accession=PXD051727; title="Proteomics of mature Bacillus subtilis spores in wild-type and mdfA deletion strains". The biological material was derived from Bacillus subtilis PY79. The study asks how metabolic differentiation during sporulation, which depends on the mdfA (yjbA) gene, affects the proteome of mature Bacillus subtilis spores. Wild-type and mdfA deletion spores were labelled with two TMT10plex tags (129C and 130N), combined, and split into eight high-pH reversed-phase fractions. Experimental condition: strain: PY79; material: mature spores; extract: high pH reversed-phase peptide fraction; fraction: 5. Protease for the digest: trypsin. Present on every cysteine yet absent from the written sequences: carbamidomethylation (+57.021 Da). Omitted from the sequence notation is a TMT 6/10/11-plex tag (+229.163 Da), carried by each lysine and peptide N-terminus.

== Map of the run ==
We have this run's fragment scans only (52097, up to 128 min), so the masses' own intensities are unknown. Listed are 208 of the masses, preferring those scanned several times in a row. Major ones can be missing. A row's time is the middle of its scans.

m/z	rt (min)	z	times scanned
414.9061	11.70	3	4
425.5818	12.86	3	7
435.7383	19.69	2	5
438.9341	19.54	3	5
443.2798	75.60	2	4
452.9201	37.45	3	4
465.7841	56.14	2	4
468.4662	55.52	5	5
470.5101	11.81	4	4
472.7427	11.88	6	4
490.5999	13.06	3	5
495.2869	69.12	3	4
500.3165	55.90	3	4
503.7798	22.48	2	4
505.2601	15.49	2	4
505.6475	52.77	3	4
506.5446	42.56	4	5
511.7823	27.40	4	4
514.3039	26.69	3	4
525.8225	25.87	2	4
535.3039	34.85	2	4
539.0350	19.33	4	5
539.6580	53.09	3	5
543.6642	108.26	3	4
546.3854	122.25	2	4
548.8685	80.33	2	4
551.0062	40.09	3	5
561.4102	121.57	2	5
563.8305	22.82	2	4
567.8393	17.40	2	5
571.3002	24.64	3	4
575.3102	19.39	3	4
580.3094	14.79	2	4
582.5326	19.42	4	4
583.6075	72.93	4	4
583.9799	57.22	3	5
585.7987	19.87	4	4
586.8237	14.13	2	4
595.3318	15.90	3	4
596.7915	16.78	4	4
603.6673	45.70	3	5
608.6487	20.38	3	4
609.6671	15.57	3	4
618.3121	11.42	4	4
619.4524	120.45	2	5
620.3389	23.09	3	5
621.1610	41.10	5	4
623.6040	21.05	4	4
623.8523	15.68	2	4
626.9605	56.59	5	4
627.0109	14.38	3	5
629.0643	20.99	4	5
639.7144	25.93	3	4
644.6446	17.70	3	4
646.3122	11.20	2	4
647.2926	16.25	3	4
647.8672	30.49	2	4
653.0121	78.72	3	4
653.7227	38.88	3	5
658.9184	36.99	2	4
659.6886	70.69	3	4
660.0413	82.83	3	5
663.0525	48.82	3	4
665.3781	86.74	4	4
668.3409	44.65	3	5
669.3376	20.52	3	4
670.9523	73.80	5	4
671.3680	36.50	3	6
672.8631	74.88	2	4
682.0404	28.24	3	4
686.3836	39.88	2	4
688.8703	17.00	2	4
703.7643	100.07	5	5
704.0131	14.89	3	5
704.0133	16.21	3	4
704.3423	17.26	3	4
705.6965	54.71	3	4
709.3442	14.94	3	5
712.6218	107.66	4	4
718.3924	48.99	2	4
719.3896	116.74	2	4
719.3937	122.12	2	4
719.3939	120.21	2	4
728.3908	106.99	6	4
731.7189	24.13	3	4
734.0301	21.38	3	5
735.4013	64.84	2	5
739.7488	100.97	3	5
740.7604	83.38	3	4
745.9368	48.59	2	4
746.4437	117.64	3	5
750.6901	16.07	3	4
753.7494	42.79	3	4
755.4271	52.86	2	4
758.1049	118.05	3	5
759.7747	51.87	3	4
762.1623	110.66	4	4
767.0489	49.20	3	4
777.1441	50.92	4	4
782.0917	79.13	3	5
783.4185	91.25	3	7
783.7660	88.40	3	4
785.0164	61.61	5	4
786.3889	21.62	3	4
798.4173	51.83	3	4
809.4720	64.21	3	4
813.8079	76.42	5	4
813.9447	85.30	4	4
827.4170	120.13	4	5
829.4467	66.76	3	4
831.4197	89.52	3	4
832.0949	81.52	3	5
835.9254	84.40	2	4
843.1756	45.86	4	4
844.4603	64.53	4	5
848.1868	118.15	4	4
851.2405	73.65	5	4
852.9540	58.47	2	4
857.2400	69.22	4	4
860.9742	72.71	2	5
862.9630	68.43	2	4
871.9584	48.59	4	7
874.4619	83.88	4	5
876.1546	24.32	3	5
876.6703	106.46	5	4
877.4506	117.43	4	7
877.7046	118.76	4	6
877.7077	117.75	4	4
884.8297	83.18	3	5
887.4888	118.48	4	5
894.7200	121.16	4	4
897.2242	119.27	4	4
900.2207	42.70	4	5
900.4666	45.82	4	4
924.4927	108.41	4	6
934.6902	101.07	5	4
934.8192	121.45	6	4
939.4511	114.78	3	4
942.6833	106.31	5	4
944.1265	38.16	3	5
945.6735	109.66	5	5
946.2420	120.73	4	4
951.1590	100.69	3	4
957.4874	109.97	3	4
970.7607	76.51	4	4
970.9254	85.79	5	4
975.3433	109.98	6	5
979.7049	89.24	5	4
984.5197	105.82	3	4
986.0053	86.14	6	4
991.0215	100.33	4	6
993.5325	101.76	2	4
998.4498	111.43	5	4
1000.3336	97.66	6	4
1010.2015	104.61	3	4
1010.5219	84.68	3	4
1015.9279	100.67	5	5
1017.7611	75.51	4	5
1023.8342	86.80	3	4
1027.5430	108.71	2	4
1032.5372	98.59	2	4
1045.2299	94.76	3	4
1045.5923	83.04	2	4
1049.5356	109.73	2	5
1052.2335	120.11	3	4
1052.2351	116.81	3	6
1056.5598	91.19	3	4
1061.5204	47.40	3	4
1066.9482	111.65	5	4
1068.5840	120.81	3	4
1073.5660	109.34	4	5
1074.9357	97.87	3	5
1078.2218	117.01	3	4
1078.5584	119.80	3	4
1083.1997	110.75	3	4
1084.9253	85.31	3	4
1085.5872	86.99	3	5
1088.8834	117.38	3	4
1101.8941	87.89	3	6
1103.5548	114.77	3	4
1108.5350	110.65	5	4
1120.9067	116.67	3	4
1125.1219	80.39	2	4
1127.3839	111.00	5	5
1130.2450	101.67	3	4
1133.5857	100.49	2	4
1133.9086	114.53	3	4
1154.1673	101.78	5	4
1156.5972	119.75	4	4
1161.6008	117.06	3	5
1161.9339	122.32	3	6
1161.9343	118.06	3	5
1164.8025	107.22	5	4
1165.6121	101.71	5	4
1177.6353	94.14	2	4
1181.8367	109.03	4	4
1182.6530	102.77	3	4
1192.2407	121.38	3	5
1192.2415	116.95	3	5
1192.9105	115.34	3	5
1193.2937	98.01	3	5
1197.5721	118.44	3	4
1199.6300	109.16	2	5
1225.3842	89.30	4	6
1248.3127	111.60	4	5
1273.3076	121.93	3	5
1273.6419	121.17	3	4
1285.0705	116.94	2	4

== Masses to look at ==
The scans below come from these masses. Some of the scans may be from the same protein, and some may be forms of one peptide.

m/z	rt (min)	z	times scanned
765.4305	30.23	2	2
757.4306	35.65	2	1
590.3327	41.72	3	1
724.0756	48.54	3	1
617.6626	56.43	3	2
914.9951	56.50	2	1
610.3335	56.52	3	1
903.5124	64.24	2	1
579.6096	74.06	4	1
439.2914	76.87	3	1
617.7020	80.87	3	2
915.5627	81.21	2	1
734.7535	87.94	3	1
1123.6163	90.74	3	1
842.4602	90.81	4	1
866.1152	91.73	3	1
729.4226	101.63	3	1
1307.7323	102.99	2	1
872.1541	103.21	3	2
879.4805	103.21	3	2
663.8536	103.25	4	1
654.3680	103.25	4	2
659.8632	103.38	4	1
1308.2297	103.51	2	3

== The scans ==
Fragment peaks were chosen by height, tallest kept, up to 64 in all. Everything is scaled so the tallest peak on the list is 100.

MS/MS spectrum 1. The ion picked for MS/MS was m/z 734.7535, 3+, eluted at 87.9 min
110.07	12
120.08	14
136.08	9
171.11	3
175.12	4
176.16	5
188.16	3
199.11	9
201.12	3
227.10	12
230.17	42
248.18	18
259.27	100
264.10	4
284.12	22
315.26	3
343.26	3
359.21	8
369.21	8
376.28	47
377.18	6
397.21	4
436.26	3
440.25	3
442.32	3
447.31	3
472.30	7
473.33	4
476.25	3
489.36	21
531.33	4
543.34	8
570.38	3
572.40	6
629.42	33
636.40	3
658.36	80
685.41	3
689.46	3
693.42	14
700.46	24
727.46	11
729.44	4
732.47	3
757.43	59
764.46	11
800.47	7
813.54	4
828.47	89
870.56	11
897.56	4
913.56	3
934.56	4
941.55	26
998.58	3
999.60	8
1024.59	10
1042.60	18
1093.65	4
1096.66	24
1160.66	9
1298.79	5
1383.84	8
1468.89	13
Candidate: ELADVALTPEGLAGM[Oxidation]IK [confident]
Protein: Aspartyl/glutamyl-tRNA(Asn/Gln) amidotransferase subunit B (gatB, O30509)
Assignments: y1 376.28; y2 489.36; y3 636.40; y4 693.42; y5 764.46; y7 934.56; y9 1160.66; b1 359.21; b2 472.30; b3 543.34; b4 658.36; b5 757.43; b6 828.47; b7 941.55; b8 1042.60; y3-64 572.40; y4-64 629.42; y5-64 700.46; y6-64 813.54; y7-64 870.56; y8-64 999.60; y9-64 1096.66; b8-18 1024.59; a5 729.44; a6 800.47; a7 913.56; int. VA 171.11; int. TP 199.11; int. PE 227.10; int. PEG 284.12; int. PEGL 397.21; tag ion 230.17

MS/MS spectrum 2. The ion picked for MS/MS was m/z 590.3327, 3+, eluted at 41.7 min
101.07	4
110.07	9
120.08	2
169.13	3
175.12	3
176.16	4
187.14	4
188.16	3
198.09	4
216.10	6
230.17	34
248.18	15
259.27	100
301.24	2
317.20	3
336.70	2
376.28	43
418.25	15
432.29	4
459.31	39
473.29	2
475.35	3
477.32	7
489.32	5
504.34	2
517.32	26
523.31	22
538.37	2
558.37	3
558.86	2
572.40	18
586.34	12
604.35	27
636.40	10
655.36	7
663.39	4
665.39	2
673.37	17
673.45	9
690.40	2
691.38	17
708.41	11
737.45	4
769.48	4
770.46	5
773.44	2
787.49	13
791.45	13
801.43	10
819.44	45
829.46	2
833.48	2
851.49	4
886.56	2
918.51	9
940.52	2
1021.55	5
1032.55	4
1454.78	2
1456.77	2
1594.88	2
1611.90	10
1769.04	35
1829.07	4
Candidate: STVSSQVNTLM[Oxidation]K [confident]
Protein: Xylose repressor (xylR, P94490)
Assignments: y1 376.28; y2 523.31; y3 636.40; y4 737.45; y5 851.49; b1 317.20; b2 418.25; b3 517.32; b4 604.35; b5 691.38; b6 819.44; b7 918.51; b8 1032.55; y2-64 459.31; y3-64 572.40; y4-64 673.45; y5-64 787.49; y5-18 833.48; y6-64 886.56; b4-18 586.34; b5-18 673.37; b6-18 801.43; a3 489.32; a5 663.39; a6 791.45; imm Q 101.07; tag ion 230.17

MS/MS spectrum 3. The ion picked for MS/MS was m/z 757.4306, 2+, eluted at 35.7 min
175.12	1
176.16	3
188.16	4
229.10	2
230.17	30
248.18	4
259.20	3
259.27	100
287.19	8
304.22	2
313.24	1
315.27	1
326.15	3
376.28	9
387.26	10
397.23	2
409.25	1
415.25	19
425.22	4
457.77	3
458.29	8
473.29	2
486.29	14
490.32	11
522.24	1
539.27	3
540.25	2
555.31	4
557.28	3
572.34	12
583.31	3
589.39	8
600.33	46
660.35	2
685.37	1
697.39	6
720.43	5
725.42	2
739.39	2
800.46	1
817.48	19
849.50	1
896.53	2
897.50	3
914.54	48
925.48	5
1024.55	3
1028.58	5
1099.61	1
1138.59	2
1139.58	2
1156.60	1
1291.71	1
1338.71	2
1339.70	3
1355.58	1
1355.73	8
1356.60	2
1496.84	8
Candidate: GQANPPMVNK [confident]
Protein: Aspartyl/glutamyl-tRNA(Asn/Gln) amidotransferase subunit B (gatB, O30509)
Assignments: y1 376.28; y2 490.32; y3 589.39; y4 720.43; y5 817.48; y5^2 409.25; y6 914.54; y6^2 457.77; y7 1028.58; y8 1099.61; b1 287.19; b2 415.25; b3 486.29; b4 600.33; b5 697.39; b7 925.48; b8 1024.55; b9 1138.59; y2-17 473.29; y5-17 800.46; y6-17 897.50; b4-17 583.31; a1 259.20; a2 387.26; a3 458.29; a4 572.34; int. PM 229.10; int. PPM 326.15; int. PPMV 425.22; int. PPMVN 539.27; tag ion 230.17

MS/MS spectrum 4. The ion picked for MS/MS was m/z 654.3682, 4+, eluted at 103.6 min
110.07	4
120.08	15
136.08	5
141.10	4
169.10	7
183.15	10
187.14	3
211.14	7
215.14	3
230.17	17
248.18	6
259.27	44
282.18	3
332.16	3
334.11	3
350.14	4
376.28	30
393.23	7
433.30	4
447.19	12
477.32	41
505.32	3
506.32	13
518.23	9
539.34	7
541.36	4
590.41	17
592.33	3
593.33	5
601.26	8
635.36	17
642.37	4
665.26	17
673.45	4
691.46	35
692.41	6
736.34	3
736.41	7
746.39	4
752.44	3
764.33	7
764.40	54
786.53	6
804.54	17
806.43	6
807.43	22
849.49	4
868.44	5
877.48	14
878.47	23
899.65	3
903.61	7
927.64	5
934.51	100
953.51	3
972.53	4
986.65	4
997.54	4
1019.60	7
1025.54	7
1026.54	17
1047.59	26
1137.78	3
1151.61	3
Candidate: YIEELGLPAYDAM[Oxidation]VLTLTK [confident]
Protein: a variant or close relative of Aspartyl/glutamyl-tRNA(Asn/Gln) amidotransferase subunit B (gatB, O30509)
Assignments: y1 376.28; y2 477.32; y3 590.41; y4 691.46; y5 804.54; y6 903.61; b1 393.23; b2 506.32; b3 635.36; b4 764.40; b5 877.48; b6 934.51; b7 1047.59; y4-18 673.45; y5-18 786.53; y7-64 986.65; b4-18 746.39; a4 736.41; a5 849.49; a7 1019.60; int. PA-28 141.10; int. PA 169.10; int. LP-28 183.15; int. LT-28 187.14; int. LP 211.14; int. LT 215.14; int. LPA 282.18; int. PAY 332.16; int. DAM[Oxidation] 334.11; int. AYD 350.14; int. PAYD 447.19; int. PAYDA 518.23; int. PAYDAM[Oxidation] 665.26; imm Y 136.08; tag ion 230.17

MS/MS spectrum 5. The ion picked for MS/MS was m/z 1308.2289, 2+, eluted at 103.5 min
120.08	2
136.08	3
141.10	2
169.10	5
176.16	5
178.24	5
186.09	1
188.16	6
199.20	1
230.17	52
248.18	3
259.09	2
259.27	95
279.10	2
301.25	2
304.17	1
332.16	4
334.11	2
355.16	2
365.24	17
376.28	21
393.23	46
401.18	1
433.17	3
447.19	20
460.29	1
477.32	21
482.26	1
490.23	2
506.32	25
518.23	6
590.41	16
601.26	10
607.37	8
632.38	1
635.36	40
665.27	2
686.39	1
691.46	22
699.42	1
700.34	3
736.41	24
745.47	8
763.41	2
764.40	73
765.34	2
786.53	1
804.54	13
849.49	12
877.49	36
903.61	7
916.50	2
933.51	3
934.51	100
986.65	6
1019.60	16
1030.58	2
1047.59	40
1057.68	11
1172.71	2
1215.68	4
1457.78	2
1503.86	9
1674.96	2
Candidate: YIEELGLPAYDAM[Oxidation]VLTLTK with an M+1 precursor [confident]
Protein: a variant or close relative of Aspartyl/glutamyl-tRNA(Asn/Gln) amidotransferase subunit B (gatB, O30509)
Assignments: y1 376.28; y2 477.32; y3 590.41; y4 691.46; y5 804.54; y6 903.61; b1 393.23; b2 506.32; b3 635.36; b4 764.40; b5 877.49; b6 934.51; b7 1047.59; b9 1215.68; y2-17 460.29; y5-18 786.53; y7-64 986.65; y8-64 1057.68; y9-64 1172.71; y12-64 1503.86; b6-18 916.50; a1 365.24; a3 607.37; a4 736.41; a5 849.49; a7 1019.60; int. PA-28 141.10; int. PA 169.10; int. EE 259.09; int. YD 279.10; int. PAY 332.16; int. DAM[Oxidation] 334.11; int. DAM[Oxidation]V 433.17; int. PAYD 447.19; int. PAYDA 518.23; imm Y 136.08; tag ion 230.17

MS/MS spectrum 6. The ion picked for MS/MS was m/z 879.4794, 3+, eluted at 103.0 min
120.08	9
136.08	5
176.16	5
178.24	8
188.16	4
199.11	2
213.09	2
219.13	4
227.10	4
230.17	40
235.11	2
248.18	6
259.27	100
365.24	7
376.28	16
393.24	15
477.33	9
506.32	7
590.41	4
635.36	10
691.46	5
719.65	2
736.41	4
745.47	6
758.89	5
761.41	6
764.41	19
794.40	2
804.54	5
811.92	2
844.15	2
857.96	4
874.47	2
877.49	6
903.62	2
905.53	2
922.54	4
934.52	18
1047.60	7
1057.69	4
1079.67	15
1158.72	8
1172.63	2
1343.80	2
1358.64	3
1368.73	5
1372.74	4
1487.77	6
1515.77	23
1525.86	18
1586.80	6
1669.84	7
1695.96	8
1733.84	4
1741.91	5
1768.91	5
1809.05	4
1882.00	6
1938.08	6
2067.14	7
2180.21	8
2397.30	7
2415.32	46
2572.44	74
Compared with scan 4, the neutral mass is about 21.97 Da heavier. The peaks in common include scan 4's b6, b7, y1, y2, y3, y4, y5 and y6.
Candidate: YIEELGLPAYDAM[Oxidation]VLTLTK plus a sodium ion in place of a proton (+21.982 Da), site not determined [fairly confident]
Protein: a variant or close relative of Aspartyl/glutamyl-tRNA(Asn/Gln) amidotransferase subunit B (gatB, O30509)
Assignments: y1 376.28; y2 477.33; y3 590.41; y4 691.46; y5 804.54; y6 903.62; b1 393.24; b2 506.32; b3 635.36; b4 764.41; b5 877.49; b6 934.52; b7 1047.60; b11 1515.77; b12 1586.80; b13 1733.84; y8-64 1057.69; y12-64 1525.86; y14-64 1695.96; y15-64 1809.05; y16-64 1938.08; y17-64 2067.14; y18-64 2180.21; b13-64 1669.84; b14-64 1768.91; b15-64 1882.00; a1 365.24; a4 736.41; a11 1487.77; imm Y 136.08; tag ion 230.17

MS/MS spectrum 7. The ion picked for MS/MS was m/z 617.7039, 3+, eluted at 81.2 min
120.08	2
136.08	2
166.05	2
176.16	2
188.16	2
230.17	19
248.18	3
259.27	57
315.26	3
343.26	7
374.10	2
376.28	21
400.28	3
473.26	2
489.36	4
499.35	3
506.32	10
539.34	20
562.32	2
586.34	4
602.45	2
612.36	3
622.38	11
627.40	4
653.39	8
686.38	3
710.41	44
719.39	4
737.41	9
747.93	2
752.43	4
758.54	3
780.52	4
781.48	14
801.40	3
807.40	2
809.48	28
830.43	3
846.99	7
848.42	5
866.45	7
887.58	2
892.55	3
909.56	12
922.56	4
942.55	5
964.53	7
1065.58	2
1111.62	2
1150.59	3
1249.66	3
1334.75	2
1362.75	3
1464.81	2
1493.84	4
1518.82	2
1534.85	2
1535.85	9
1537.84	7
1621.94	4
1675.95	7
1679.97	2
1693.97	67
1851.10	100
Candidate: GLVQISDEGVLLK plus a sodium ion in place of a proton (+21.982 Da), site not determined [tentative]
Protein: Aspartyl/glutamyl-tRNA(Asn/Gln) amidotransferase subunit B (gatB, O30509), if the peptide is right
Assignments: y1 376.28; y2 489.36; y3 602.45; y5 758.54; y6 909.56; y8 1111.62; b2 400.28; b3 499.35; b4 627.40; b7 942.55; b9 1150.59; b10 1249.66; b11 1362.75; y10-18 1334.75; parent 1851.10; tag ion 230.17

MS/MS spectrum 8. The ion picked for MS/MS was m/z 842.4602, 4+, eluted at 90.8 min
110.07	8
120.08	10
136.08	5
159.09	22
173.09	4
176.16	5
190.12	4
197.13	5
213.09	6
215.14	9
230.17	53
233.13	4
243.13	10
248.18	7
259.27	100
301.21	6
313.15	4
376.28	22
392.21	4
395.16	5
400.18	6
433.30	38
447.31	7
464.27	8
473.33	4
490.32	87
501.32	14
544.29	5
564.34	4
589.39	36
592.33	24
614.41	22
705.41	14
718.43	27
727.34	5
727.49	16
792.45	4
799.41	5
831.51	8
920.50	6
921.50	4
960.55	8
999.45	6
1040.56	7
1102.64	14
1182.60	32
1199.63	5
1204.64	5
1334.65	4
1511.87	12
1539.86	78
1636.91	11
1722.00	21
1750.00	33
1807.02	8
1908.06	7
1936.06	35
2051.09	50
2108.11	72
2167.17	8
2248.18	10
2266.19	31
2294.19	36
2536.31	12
Candidate: AYQISQFDKPIGEN[Deamidated]GWIEIEVGGK [fairly confident]
Protein: Aspartyl/glutamyl-tRNA(Asn/Gln) amidotransferase subunit B (gatB, O30509)
Assignments: y1 376.28; y2 433.30; y3 490.32; y4 589.39; y5 718.43; y6 831.51; y7 960.55; b1 301.21; b2 464.27; b3 592.33; b4 705.41; b5 792.45; b6 920.50; b8 1182.60; b9 1539.86; b10 1636.91; b11 1750.00; b12 1807.02; b13 1936.06; b14 2051.09; b15 2108.11; b16 2294.19; b18 2536.31; a3 564.34; a9 1511.87; a11 1722.00; a13 1908.06; a16 2266.19; int. IE-28 215.14; int. IE 243.13; imm F 120.08; imm Y 136.08; imm W 159.09; tag ion 230.17

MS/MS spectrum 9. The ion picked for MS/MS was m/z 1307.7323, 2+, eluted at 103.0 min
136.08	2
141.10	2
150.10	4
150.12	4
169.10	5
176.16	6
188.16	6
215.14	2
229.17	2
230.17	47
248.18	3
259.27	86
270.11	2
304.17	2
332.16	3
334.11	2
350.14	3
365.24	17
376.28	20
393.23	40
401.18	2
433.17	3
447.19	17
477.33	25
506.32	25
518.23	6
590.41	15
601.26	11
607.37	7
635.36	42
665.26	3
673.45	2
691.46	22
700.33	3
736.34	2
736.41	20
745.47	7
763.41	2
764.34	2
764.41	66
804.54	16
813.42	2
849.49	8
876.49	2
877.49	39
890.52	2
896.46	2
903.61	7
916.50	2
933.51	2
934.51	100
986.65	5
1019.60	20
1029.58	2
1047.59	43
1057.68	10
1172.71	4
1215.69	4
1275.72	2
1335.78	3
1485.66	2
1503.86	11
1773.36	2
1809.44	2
The same neutral mass as scan 4, at another charge. Shared peaks include that scan's b6, b7, y1, y2, y3, y4, y5 and y6.
Candidate: YIEELGLPAYDAM[Oxidation]VLTLTK [confident]
Protein: a variant or close relative of Aspartyl/glutamyl-tRNA(Asn/Gln) amidotransferase subunit B (gatB, O30509)
Assignments: y1 376.28; y2 477.33; y3 590.41; y4 691.46; y5 804.54; y6 903.61; b1 393.23; b2 506.32; b3 635.36; b4 764.41; b5 877.49; b6 934.51; b7 1047.59; b9 1215.69; y4-18 673.45; y7-64 986.65; y8-64 1057.68; y9-64 1172.71; y10-64 1335.78; y12-64 1503.86; b6-18 916.50; b7-18 1029.58; a1 365.24; a3 607.37; a4 736.41; a5 849.49; a7 1019.60; parent-64^2 1275.72; int. PA-28 141.10; int. PA 169.10; int. LT 215.14; int. PAY 332.16; int. DAM[Oxidation] 334.11; int. AYD 350.14; int. DAM[Oxidation]V 433.17; int. PAYD 447.19; int. PAYDA 518.23; int. PAYDAM[Oxidation] 665.26; imm Y 136.08; tag ion 230.17

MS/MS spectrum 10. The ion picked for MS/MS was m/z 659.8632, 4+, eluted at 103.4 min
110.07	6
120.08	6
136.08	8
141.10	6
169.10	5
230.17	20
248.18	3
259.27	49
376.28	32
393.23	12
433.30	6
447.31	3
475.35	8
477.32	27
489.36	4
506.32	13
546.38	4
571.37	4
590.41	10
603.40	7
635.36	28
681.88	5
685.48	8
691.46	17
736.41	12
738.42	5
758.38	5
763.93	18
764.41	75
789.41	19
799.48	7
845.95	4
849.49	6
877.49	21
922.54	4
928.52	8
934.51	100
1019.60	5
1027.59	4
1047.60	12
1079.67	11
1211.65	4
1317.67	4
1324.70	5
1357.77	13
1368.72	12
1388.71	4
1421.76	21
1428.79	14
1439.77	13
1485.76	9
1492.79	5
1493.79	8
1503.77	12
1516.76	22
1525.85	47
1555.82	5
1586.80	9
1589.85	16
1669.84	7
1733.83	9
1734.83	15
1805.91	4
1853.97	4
The same neutral mass as scan 6, in a different charge state and at about the same time. Shared peaks include scan 6's b6, b7, b12, b13, y1, y2, y3 and y4.
Candidate: YIEELGLPAYDAM[Oxidation]VLTLTK plus a sodium ion in place of a proton (+21.982 Da), site not determined [fairly confident]
Protein: a variant or close relative of Aspartyl/glutamyl-tRNA(Asn/Gln) amidotransferase subunit B (gatB, O30509)
Assignments: y1 376.28; y2 477.32; y3 590.41; y4 691.46; y10 1421.76; y11 1492.79; y12 1589.85; b1 393.23; b2 506.32; b3 635.36; b4 764.41; b5 877.49; b6 934.51; b7 1047.60; b12 1586.80; b13 1733.83; y11-64 1428.79; y12-64 1525.85; b13-64 1669.84; a4 736.41; a5 849.49; a7 1019.60; int. PA-28 141.10; int. PA 169.10; imm Y 136.08; tag ion 230.17; y11 13C 1493.79; b13 13C 1734.83

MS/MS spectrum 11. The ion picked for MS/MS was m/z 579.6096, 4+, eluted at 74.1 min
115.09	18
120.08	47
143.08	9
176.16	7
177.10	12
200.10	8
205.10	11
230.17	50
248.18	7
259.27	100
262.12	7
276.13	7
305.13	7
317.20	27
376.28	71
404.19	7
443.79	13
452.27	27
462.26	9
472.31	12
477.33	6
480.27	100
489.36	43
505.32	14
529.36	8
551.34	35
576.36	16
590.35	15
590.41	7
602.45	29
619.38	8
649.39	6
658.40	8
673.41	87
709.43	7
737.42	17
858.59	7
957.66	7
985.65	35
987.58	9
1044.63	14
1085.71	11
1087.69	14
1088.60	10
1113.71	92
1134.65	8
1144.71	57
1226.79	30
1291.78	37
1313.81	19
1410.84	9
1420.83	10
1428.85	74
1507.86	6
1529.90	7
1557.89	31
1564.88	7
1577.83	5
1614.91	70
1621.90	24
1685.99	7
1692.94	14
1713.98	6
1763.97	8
Candidate: EKGLVQISDEGVLLK [confident]
Protein: Aspartyl/glutamyl-tRNA(Asn/Gln) amidotransferase subunit B (gatB, O30509)
Assignments: y1 376.28; y2 489.36; y3 602.45; b4^2 443.79; b5 985.65; b6 1113.71; b7 1226.79; b8 1313.81; b9 1428.85; b10 1557.89; b11 1614.91; b12 1713.98; b9-18 1410.84; a5 957.66; a6 1085.71; a10 1529.90; a12 1685.99; tag ion 230.17

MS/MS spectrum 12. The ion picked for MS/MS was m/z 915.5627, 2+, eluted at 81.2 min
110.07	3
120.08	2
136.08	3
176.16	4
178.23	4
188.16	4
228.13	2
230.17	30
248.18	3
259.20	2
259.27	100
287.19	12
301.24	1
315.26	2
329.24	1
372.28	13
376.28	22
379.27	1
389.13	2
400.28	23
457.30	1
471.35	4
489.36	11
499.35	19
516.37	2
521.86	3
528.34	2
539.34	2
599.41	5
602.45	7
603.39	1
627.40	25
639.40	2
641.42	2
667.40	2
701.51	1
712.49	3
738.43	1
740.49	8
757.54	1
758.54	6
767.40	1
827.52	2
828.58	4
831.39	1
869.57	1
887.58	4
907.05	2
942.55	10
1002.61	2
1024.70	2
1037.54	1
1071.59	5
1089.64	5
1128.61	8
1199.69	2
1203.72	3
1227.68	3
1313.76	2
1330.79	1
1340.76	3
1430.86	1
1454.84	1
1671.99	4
Candidate: GLVQISDEGVLLK with an M+1 precursor [confident]
Protein: Aspartyl/glutamyl-tRNA(Asn/Gln) amidotransferase subunit B (gatB, O30509)
Assignments: y1 376.28; y2 489.36; y3 602.45; y4 701.51; y5 758.54; y6 887.58; y7 1002.61; y8 1089.64; y10 1330.79; b1 287.19; b2 400.28; b3 499.35; b4 627.40; b5 740.49; b6 827.52; b7 942.55; b8 1071.59; b9 1128.61; b10 1227.68; b11 1340.76; y6-18 869.57; y10-17 1313.76; a1 259.20; a2 372.28; a3 471.35; a4 599.41; a5 712.49; a10 1199.69; int. VQ 228.13; int. SDEG 389.13; tag ion 230.17

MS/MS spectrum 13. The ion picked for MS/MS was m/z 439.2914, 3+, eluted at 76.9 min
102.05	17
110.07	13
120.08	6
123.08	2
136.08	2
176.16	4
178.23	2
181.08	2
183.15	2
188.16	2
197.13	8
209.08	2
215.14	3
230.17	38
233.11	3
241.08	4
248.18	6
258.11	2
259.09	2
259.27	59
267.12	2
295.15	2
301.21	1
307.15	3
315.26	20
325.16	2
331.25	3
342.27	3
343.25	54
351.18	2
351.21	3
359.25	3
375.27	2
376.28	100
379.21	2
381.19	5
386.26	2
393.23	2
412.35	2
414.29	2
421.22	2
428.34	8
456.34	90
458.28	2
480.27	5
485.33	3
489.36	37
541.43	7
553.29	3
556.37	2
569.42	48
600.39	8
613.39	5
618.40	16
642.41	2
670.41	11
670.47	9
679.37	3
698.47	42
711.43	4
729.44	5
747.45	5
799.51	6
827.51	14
Candidate: ILLEEIK [leaning]; alternatively LILEELK [doubtful]
Protein: Aspartyl/glutamyl-tRNA(Asn/Gln) amidotransferase subunit B (gatB, O30509) (or a close relative)
Assignments, taking the likeliest candidate: y1 376.28; y2 489.36; y3 618.40; y4 747.45; b1 343.25; b2 456.34; b3 569.42; b4 698.47; b5 827.51; y1-17 359.25; y3-18 600.39; y4-18 729.44; a1 315.26; a2 428.34; a3 541.43; a4 670.47; a5 799.51; int. EE-18 241.08; int. EE 259.09; imm E 102.05; tag ion 230.17

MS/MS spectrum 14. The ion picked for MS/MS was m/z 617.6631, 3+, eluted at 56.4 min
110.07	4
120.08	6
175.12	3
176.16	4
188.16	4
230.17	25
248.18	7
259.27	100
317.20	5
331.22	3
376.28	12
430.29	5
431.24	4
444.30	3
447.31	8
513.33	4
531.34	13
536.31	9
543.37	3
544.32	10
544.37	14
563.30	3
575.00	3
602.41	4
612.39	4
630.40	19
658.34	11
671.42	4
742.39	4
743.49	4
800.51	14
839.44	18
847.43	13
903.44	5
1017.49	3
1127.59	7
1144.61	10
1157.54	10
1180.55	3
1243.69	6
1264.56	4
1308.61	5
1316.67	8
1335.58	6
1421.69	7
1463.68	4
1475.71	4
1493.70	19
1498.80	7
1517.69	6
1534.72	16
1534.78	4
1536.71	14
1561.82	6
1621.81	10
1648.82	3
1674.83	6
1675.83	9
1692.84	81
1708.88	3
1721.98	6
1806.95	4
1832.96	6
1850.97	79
Candidate: SIIQYTGVSDCK with a sodium ion in place of a proton (+21.982 Da) (unlocalised) [tentative]
Protein: Aspartyl/glutamyl-tRNA(Asn/Gln) amidotransferase subunit B (gatB, O30509), if the peptide is right
Assignments: y1 376.28; y2 536.31; y7 1017.49; y8 1180.55; y9 1308.61; y10 1421.69; y11 1534.78; b1 317.20; b2 430.29; b3 543.37; b11 1475.71; parent 1850.97; tag ion 230.17

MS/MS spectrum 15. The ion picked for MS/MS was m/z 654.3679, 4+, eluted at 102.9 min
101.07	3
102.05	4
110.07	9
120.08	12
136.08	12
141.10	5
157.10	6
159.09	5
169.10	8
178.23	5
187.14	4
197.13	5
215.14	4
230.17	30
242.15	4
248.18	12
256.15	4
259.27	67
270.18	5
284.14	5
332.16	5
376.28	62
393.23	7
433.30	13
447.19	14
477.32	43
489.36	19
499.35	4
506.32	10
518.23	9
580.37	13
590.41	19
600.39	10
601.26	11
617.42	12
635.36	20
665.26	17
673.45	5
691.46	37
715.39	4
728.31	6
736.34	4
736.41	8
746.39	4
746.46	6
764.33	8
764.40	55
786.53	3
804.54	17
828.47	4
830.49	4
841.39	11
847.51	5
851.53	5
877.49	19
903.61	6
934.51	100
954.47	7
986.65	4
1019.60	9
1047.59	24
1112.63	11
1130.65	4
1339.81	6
The same precursor as scan 4. Shared peaks include scan 4's b6, b7, y1, y2, y3, y4, y5 and y6.
Candidate: YIEELGLPAYDAM[Oxidation]VLTLTK [confident]
Protein: a variant or close relative of Aspartyl/glutamyl-tRNA(Asn/Gln) amidotransferase subunit B (gatB, O30509)
Assignments: y1 376.28; y2 477.32; y3 590.41; y4 691.46; y5 804.54; y6 903.61; b1 393.23; b2 506.32; b3 635.36; b4 764.40; b5 877.49; b6 934.51; b7 1047.59; y4-18 673.45; y5-18 786.53; y7-64 986.65; b4-18 746.39; a4 736.41; a7 1019.60; int. PA-28 141.10; int. PA 169.10; int. LT-28 187.14; int. LT-18 197.13; int. LT 215.14; int. PAY 332.16; int. PAYD 447.19; int. PAYDA 518.23; int. PAYDAM[Oxidation] 665.26; imm E 102.05; imm Y 136.08; tag ion 230.17

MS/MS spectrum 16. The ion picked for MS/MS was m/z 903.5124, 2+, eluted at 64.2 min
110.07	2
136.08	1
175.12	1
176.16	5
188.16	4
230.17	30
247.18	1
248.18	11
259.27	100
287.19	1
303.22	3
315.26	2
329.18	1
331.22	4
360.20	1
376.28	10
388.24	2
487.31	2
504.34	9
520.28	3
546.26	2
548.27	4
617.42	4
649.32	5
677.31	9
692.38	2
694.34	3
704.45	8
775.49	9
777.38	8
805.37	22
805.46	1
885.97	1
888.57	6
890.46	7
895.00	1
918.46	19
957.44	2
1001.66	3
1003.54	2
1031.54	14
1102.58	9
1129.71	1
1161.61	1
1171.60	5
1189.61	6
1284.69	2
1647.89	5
Candidate: TGCEQLLASIQK [confident]
Protein: Low molecular weight protein-tyrosine-phosphatase YfkJ (yfkJ, O35016)
Assignments: y1 376.28; y2 504.34; y3 617.42; y4 704.45; y5 775.49; y6 888.57; y7 1001.66; y8 1129.71; b1 331.22; b2 388.24; b3 548.27; b4 677.31; b5 805.37; b6 918.46; b7 1031.54; b8 1102.58; b9 1189.61; y2-17 487.31; b9-18 1171.60; b10-18 1284.69; a1 303.22; a3 520.28; a4 649.32; a5 777.38; a6 890.46; a7 1003.54; a9 1161.61; parent-17^2 895.00; int. SIQ 329.18; tag ion 230.17

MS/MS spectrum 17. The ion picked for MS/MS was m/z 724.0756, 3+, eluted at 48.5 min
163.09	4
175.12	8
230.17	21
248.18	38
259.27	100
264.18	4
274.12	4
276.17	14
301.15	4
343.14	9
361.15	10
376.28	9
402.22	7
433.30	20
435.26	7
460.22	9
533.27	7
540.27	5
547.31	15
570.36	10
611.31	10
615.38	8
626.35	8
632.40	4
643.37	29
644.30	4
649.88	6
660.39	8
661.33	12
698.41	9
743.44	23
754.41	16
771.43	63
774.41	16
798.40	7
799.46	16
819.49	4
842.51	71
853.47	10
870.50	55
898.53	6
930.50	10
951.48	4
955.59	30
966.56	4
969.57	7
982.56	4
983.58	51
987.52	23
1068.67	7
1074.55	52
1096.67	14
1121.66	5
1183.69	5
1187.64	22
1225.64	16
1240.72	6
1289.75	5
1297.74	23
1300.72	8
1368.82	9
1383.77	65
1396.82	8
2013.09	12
Candidate: RQEQVLLSGGVIQQETR [confident]
Protein: a variant or close relative of Aspartyl/glutamyl-tRNA(Asn/Gln) amidotransferase subunit B (gatB, O30509)
Assignments: y1 175.12; y2 276.17; y4 533.27; y5 661.33; y6 774.41; y8 930.50; y9 987.52; y10 1074.55; y11 1187.64; y12 1300.72; b3 643.37; b4 771.43; b5 870.50; b6 983.58; b7 1096.67; b9 1240.72; b10 1297.74; b11 1396.82; y5-17 644.30; b3-17 626.35; b4-17 754.41; b5-17 853.47; b6-17 966.56; a3 615.38; a4 743.44; a5 842.51; a6 955.59; a7 1068.67; a11 1368.82; int. SGGV 301.15; tag ion 230.17

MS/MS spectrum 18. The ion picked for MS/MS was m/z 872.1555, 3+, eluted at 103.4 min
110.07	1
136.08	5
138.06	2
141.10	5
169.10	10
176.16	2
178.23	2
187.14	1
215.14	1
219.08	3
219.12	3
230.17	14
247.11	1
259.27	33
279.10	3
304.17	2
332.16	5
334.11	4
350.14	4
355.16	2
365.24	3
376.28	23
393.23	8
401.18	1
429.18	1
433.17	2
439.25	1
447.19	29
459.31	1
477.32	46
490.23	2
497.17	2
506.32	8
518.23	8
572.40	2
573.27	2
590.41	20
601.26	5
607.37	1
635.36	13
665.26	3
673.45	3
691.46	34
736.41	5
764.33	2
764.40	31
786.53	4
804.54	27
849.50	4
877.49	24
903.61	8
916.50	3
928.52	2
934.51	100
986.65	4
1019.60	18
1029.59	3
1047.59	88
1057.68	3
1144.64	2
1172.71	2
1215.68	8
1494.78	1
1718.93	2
The same neutral mass as scan 4, at another charge and at about the same time. Shared peaks include that scan's b6, b7, y1, y2, y3, y4, y5 and y6.
Candidate: YIEELGLPAYDAM[Oxidation]VLTLTK [confident]
Protein: a variant or close relative of Aspartyl/glutamyl-tRNA(Asn/Gln) amidotransferase subunit B (gatB, O30509)
Assignments: y1 376.28; y2 477.32; y3 590.41; y4 691.46; y5 804.54; y6 903.61; b1 393.23; b2 506.32; b3 635.36; b4 764.40; b5 877.49; b6 934.51; b7 1047.59; b8 1144.64; b9 1215.68; y2-18 459.31; y3-18 572.40; y4-18 673.45; y5-18 786.53; y7-64 986.65; y8-64 1057.68; y9-64 1172.71; b6-18 916.50; b7-18 1029.59; a1 365.24; a3 607.37; a4 736.41; a5 849.50; a7 1019.60; int. PA-28 141.10; int. PA 169.10; int. LT-28 187.14; int. LT 215.14; int. AM[Oxidation] 219.08; int. M[Oxidation]V-28 219.12; int. M[Oxidation]V 247.11; int. YD 279.10; int. PAY 332.16; int. DAM[Oxidation] 334.11; int. AYD 350.14; int. DAM[Oxidation]V 433.17; int. PAYD 447.19; int. YDAM[Oxidation] 497.17; int. PAYDA 518.23; int. PAYDAM[Oxidation] 665.26; imm Y 136.08; tag ion 230.17

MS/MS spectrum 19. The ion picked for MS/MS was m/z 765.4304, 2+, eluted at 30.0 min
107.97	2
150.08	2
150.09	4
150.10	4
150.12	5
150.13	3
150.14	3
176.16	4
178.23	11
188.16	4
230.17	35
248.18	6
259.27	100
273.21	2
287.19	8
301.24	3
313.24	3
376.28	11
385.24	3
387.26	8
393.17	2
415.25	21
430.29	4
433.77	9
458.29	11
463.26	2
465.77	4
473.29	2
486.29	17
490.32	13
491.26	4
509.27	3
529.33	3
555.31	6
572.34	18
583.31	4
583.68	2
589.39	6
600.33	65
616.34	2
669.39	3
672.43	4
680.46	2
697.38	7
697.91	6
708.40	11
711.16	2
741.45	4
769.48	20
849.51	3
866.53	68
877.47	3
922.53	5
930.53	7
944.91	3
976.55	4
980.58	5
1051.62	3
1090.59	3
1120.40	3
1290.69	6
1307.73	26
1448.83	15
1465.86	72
Relative to scan 3, this peptide measures about 16.00 Da heavier. The peaks in common include scan 3's b1, b2, b3, b4, b5, y1, y2 and y3. Moved by the same mass, divided by the ion's charge: scan 3's y6 to 930.53, y6^2 to 465.77.
Candidate: GQANPPM[Oxidation]VNK [confident]
Protein: Aspartyl/glutamyl-tRNA(Asn/Gln) amidotransferase subunit B (gatB, O30509)
Assignments: y1 376.28; y2 490.32; y3 589.39; y6 930.53; y6^2 465.77; b1 287.19; b2 415.25; b3 486.29; b4 600.33; b5 697.38; y2-17 473.29; y4-64 672.43; y5-64 769.48; y6-64 866.53; y6-64^2 433.77; y7-64 980.58; b4-17 583.31; b7-64 877.47; b8-64 976.55; b9-64 1090.59; a2 387.26; a3 458.29; a4 572.34; a5 669.39; tag ion 230.17

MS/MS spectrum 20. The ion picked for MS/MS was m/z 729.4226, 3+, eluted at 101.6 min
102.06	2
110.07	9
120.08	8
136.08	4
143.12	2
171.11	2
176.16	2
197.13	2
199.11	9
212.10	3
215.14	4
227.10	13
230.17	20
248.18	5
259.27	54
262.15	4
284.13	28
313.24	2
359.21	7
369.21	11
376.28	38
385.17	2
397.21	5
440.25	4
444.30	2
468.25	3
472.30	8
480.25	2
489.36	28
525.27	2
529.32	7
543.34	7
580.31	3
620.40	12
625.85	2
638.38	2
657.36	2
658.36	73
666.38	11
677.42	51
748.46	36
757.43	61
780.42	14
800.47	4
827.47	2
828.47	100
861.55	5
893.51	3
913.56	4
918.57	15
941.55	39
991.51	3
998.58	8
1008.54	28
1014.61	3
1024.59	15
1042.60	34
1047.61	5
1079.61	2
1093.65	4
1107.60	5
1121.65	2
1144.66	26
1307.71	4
Relative to scan 1, the neutral mass is about 15.99 Da lighter. Shared peaks include scan 1's b3, b4, b5, b6, b7, b8, y1 and y2. Shifted by that mass: that scan's y3 to 620.40, y4 to 677.42, y5 to 748.46, y7 to 918.57, y9 to 1144.66.
Candidate: ELADVALTPEGLAGMIK [confident]
Protein: Aspartyl/glutamyl-tRNA(Asn/Gln) amidotransferase subunit B (gatB, O30509)
Assignments: y1 376.28; y2 489.36; y3 620.40; y4 677.42; y5 748.46; y6 861.55; y7 918.57; y8 1047.61; y9 1144.66; b1 359.21; b2 472.30; b3 543.34; b4 658.36; b5 757.43; b6 828.47; b7 941.55; b8 1042.60; b8-18 1024.59; b9-18 1121.65; b11-18 1307.71; a2 444.30; a6 800.47; a7 913.56; a8 1014.61; int. VA-28 143.12; int. VA 171.11; int. LT-18 197.13; int. TP 199.11; int. LT 215.14; int. PE 227.10; int. PEG 284.13; int. TPEG 385.17; int. PEGL 397.21; int. PEGLA 468.25; int. PEGLAG 525.27; imm E 102.06; tag ion 230.17

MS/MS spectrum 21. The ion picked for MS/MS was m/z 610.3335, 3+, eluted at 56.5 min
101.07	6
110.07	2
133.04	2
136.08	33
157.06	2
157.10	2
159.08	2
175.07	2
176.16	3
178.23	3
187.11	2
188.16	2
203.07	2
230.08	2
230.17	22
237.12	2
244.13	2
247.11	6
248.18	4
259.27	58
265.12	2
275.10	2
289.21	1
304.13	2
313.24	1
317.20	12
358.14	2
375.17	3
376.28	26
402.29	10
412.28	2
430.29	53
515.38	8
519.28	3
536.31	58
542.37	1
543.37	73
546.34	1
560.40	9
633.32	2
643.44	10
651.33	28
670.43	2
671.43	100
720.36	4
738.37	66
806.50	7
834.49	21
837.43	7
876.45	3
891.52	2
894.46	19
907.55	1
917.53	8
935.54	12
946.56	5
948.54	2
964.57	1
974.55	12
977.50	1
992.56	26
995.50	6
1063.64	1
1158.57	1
Candidate: SIIQYTGVSDCK [confident]
Protein: Aspartyl/glutamyl-tRNA(Asn/Gln) amidotransferase subunit B (gatB, O30509)
Assignments: y1 376.28; y2 536.31; y3 651.33; y4 738.37; y5 837.43; y6 894.46; y7 995.50; y8 1158.57; b1 317.20; b2 430.29; b3 543.37; b4 671.43; b5 834.49; b6 935.54; b7 992.56; y2-17 519.28; y3-18 633.32; y4-18 720.36; y6-18 876.45; y7-18 977.50; b2-18 412.28; b6-18 917.53; b7-18 974.55; a1 289.21; a2 402.29; a3 515.38; a4 643.44; a5 806.50; a6 907.55; a7 964.57; int. GV 157.10; int. TG 159.08; int. SD-28 175.07; int. VS 187.11; int. SD 203.07; int. YT-28 237.12; int. GVS 244.13; int. YT-18 247.11; int. YT 265.12; imm Q 101.07; imm C(cam) 133.04; imm Y 136.08; tag ion 230.17

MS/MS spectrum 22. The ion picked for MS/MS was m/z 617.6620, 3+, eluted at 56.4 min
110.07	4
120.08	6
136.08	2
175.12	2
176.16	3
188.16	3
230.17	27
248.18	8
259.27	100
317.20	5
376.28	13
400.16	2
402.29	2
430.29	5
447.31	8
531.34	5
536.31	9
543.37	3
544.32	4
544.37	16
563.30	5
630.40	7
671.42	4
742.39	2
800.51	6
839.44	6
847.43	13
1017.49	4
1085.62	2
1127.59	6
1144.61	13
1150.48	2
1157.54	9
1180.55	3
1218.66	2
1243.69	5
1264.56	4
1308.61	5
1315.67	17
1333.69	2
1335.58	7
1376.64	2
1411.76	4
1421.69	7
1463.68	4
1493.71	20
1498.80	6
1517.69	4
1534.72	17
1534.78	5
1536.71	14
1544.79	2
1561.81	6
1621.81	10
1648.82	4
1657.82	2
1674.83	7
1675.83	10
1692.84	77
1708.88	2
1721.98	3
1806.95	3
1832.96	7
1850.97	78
Candidate: SIIQYTGVSDCK with a sodium ion in place of a proton (+21.982 Da) (unlocalised) [tentative]
Protein: Aspartyl/glutamyl-tRNA(Asn/Gln) amidotransferase subunit B (gatB, O30509), if the peptide is right
Assignments: y1 376.28; y2 536.31; y7 1017.49; y8 1180.55; y9 1308.61; y10 1421.69; y11 1534.78; b1 317.20; b2 430.29; b3 543.37; b4 671.42; b10 1315.67; a2 402.29; parent 1850.97; imm Y 136.08; tag ion 230.17

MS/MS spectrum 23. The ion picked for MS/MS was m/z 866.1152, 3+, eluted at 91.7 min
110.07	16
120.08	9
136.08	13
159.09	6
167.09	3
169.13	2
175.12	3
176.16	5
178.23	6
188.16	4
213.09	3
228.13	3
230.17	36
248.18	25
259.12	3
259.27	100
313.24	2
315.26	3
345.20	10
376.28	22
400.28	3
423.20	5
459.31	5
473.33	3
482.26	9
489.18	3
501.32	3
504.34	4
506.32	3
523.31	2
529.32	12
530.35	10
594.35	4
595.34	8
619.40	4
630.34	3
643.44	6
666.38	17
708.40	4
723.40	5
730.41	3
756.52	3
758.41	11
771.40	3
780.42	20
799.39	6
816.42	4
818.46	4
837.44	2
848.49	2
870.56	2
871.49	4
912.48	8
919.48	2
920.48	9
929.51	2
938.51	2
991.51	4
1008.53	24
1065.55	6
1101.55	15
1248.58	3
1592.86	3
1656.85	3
Candidate: no confident match

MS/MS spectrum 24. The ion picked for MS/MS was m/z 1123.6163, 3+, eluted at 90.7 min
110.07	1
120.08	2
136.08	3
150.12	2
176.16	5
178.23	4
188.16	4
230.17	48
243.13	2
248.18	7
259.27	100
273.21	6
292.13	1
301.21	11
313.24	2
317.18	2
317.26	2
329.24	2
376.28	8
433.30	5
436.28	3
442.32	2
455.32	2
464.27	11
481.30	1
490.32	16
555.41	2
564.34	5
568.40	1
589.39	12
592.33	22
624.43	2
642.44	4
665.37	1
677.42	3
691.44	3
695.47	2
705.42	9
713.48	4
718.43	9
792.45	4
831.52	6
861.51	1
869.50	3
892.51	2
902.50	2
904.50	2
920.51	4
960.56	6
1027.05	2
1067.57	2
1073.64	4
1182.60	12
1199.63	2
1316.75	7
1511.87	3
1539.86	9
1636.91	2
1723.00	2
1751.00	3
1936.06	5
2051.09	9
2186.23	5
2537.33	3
Candidate: AYQISQFDKPIGEN[Deamidated]GWIEIEVGGK with an M+2 precursor [fairly confident]
Protein: Aspartyl/glutamyl-tRNA(Asn/Gln) amidotransferase subunit B (gatB, O30509)
Assignments: y1 376.28; y2 433.30; y3 490.32; y4 589.39; y5 718.43; y6 831.52; y7 960.56; y8 1073.64; y10 1316.75; b1 301.21; b2 464.27; b3 592.33; b4 705.42; b5 792.45; b6 920.51; b7 1067.57; b8 1182.60; b9 1539.86; b10 1636.91; b13 1936.06; b14 2051.09; b6-18 902.50; a1 273.21; a2 436.28; a3 564.34; a4 677.42; a6 892.51; a9 1511.87; int. IE 243.13; int. YQ 292.13; int. KP 455.32; int. KPI 568.40; imm F 120.08; imm Y 136.08; tag ion 230.17

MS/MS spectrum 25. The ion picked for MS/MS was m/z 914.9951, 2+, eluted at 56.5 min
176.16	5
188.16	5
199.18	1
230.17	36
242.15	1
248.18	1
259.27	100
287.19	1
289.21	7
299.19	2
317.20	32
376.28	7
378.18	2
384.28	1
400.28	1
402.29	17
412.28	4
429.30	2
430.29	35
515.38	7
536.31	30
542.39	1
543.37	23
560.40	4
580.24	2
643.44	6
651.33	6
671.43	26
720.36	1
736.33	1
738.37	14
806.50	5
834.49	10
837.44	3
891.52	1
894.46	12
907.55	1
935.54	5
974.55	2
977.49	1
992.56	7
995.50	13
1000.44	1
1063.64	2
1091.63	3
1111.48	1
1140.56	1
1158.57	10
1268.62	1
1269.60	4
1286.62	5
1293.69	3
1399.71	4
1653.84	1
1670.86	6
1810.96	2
Same neutral mass as scan 21, in a different charge state and at about the same time. The peaks in common include scan 21's y1, y2, y3, y4, y5, y6, y7 and y8.
Candidate: SIIQYTGVSDCK [confident]
Protein: Aspartyl/glutamyl-tRNA(Asn/Gln) amidotransferase subunit B (gatB, O30509)
Assignments: y1 376.28; y2 536.31; y3 651.33; y4 738.37; y5 837.44; y6 894.46; y7 995.50; y8 1158.57; y9 1286.62; y10 1399.71; b1 317.20; b2 430.29; b3 543.37; b4 671.43; b5 834.49; b6 935.54; b7 992.56; b8 1091.63; b10 1293.69; y4-18 720.36; y7-18 977.49; y8-18 1140.56; y9-18 1268.62; y9-17 1269.60; b2-18 412.28; b7-18 974.55; a1 289.21; a2 402.29; a3 515.38; a4 643.44; a5 806.50; a6 907.55; a8 1063.64; int. IQ 242.15; tag ion 230.17

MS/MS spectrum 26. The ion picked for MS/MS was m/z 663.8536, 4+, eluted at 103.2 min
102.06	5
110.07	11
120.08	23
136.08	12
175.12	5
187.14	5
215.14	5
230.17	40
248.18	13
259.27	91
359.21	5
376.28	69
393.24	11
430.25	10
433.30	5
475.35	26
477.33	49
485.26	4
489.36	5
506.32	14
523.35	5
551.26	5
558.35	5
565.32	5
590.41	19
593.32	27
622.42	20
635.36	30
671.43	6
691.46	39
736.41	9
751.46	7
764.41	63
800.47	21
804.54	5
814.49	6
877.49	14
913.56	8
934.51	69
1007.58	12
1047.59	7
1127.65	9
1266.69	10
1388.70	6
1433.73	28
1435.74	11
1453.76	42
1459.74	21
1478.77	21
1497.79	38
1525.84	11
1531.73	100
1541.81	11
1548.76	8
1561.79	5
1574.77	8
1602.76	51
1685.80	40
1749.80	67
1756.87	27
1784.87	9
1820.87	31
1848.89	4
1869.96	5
Against scan 9, this peptide measures about 37.94 Da heavier. Shared peaks include scan 9's b5, b6, b7, y1, y2, y3, y4 and y5.
Candidate: YIEELGLPAYDAM[Oxidation]VLTLTK and a calcium ion in place of two protons (+37.947 Da), position not fixed by the fragments [fairly confident]
Protein: a variant or close relative of Aspartyl/glutamyl-tRNA(Asn/Gln) amidotransferase subunit B (gatB, O30509)
Assignments: y1 376.28; y2 477.33; y3 590.41; y4 691.46; y5 804.54; b1 393.24; b2 506.32; b3 635.36; b4 764.41; b5 877.49; b6 934.51; b7 1047.59; b11 1531.73; b12 1602.76; b13 1749.80; y12-64 1541.81; b13-64 1685.80; b14-64 1784.87; a4 736.41; a12 1574.77; int. LT-28 187.14; int. LT 215.14; int. IEEL 485.26; imm E 102.06; imm Y 136.08; tag ion 230.17

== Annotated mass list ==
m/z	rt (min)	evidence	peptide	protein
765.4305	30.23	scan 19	GQANPPM[Oxidation]VNK	gatB
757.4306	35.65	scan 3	GQANPPMVNK	gatB
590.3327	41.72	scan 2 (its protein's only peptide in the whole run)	STVSSQVNTLM[Oxidation]K	xylR (rests on one peptide)
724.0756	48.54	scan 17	RQEQVLLSGGVIQQETR	a variant or close relative of gatB
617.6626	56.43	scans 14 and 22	SIIQYTGVSDCK and a sodium ion in place of a proton (+21.982 Da), position not fixed by the fragments (only a guess)	gatB, if the peptide is right
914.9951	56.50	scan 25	SIIQYTGVSDCK	gatB
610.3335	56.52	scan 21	SIIQYTGVSDCK	gatB
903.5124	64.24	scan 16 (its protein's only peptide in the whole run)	TGCEQLLASIQK	yfkJ (rests on one peptide)
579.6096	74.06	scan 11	EKGLVQISDEGVLLK	gatB
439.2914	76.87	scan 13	ILLEEIK (I or L uncertain)	gatB (or a close relative)
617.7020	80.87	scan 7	GLVQISDEGVLLK with a sodium ion in place of a proton (+21.982 Da); the site is not settled (only a guess)	gatB, if the peptide is right
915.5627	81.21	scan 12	GLVQISDEGVLLK with an M+1 precursor	gatB
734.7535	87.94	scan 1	ELADVALTPEGLAGM[Oxidation]IK	gatB
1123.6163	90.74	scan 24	AYQISQFDKPIGEN[Deamidated]GWIEIEVGGK with an M+2 precursor	gatB
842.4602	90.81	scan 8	AYQISQFDKPIGEN[Deamidated]GWIEIEVGGK	gatB
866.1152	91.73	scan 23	no label	-
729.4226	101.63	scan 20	ELADVALTPEGLAGMIK	gatB
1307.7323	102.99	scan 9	YIEELGLPAYDAM[Oxidation]VLTLTK	a variant or close relative of gatB
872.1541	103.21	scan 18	YIEELGLPAYDAM[Oxidation]VLTLTK	a variant or close relative of gatB
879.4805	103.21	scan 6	YIEELGLPAYDAM[Oxidation]VLTLTK and a sodium ion in place of a proton (+21.982 Da), position not fixed by the fragments	a variant or close relative of gatB
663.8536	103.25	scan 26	YIEELGLPAYDAM[Oxidation]VLTLTK with a calcium ion in place of two protons (+37.947 Da) (unlocalised)	a variant or close relative of gatB
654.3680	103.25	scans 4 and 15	YIEELGLPAYDAM[Oxidation]VLTLTK	a variant or close relative of gatB
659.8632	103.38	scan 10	YIEELGLPAYDAM[Oxidation]VLTLTK, carrying a sodium ion in place of a proton (+21.982 Da) at an undetermined site	a variant or close relative of gatB
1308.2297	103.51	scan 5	YIEELGLPAYDAM[Oxidation]VLTLTK with an M+1 precursor	a variant or close relative of gatB

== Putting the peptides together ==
- Scans 1, 3, 4, 5, 6, 8, 9, 10, 11, 12, 13, 15, 17, 18, 19, 20, 21, 24, 25 and 26: 9 peptides of Aspartyl/glutamyl-tRNA(Asn/Gln) amidotransferase subunit B (gatB, O30509) or of its close relatives. Scans 7, 14 and 22 may belong here too.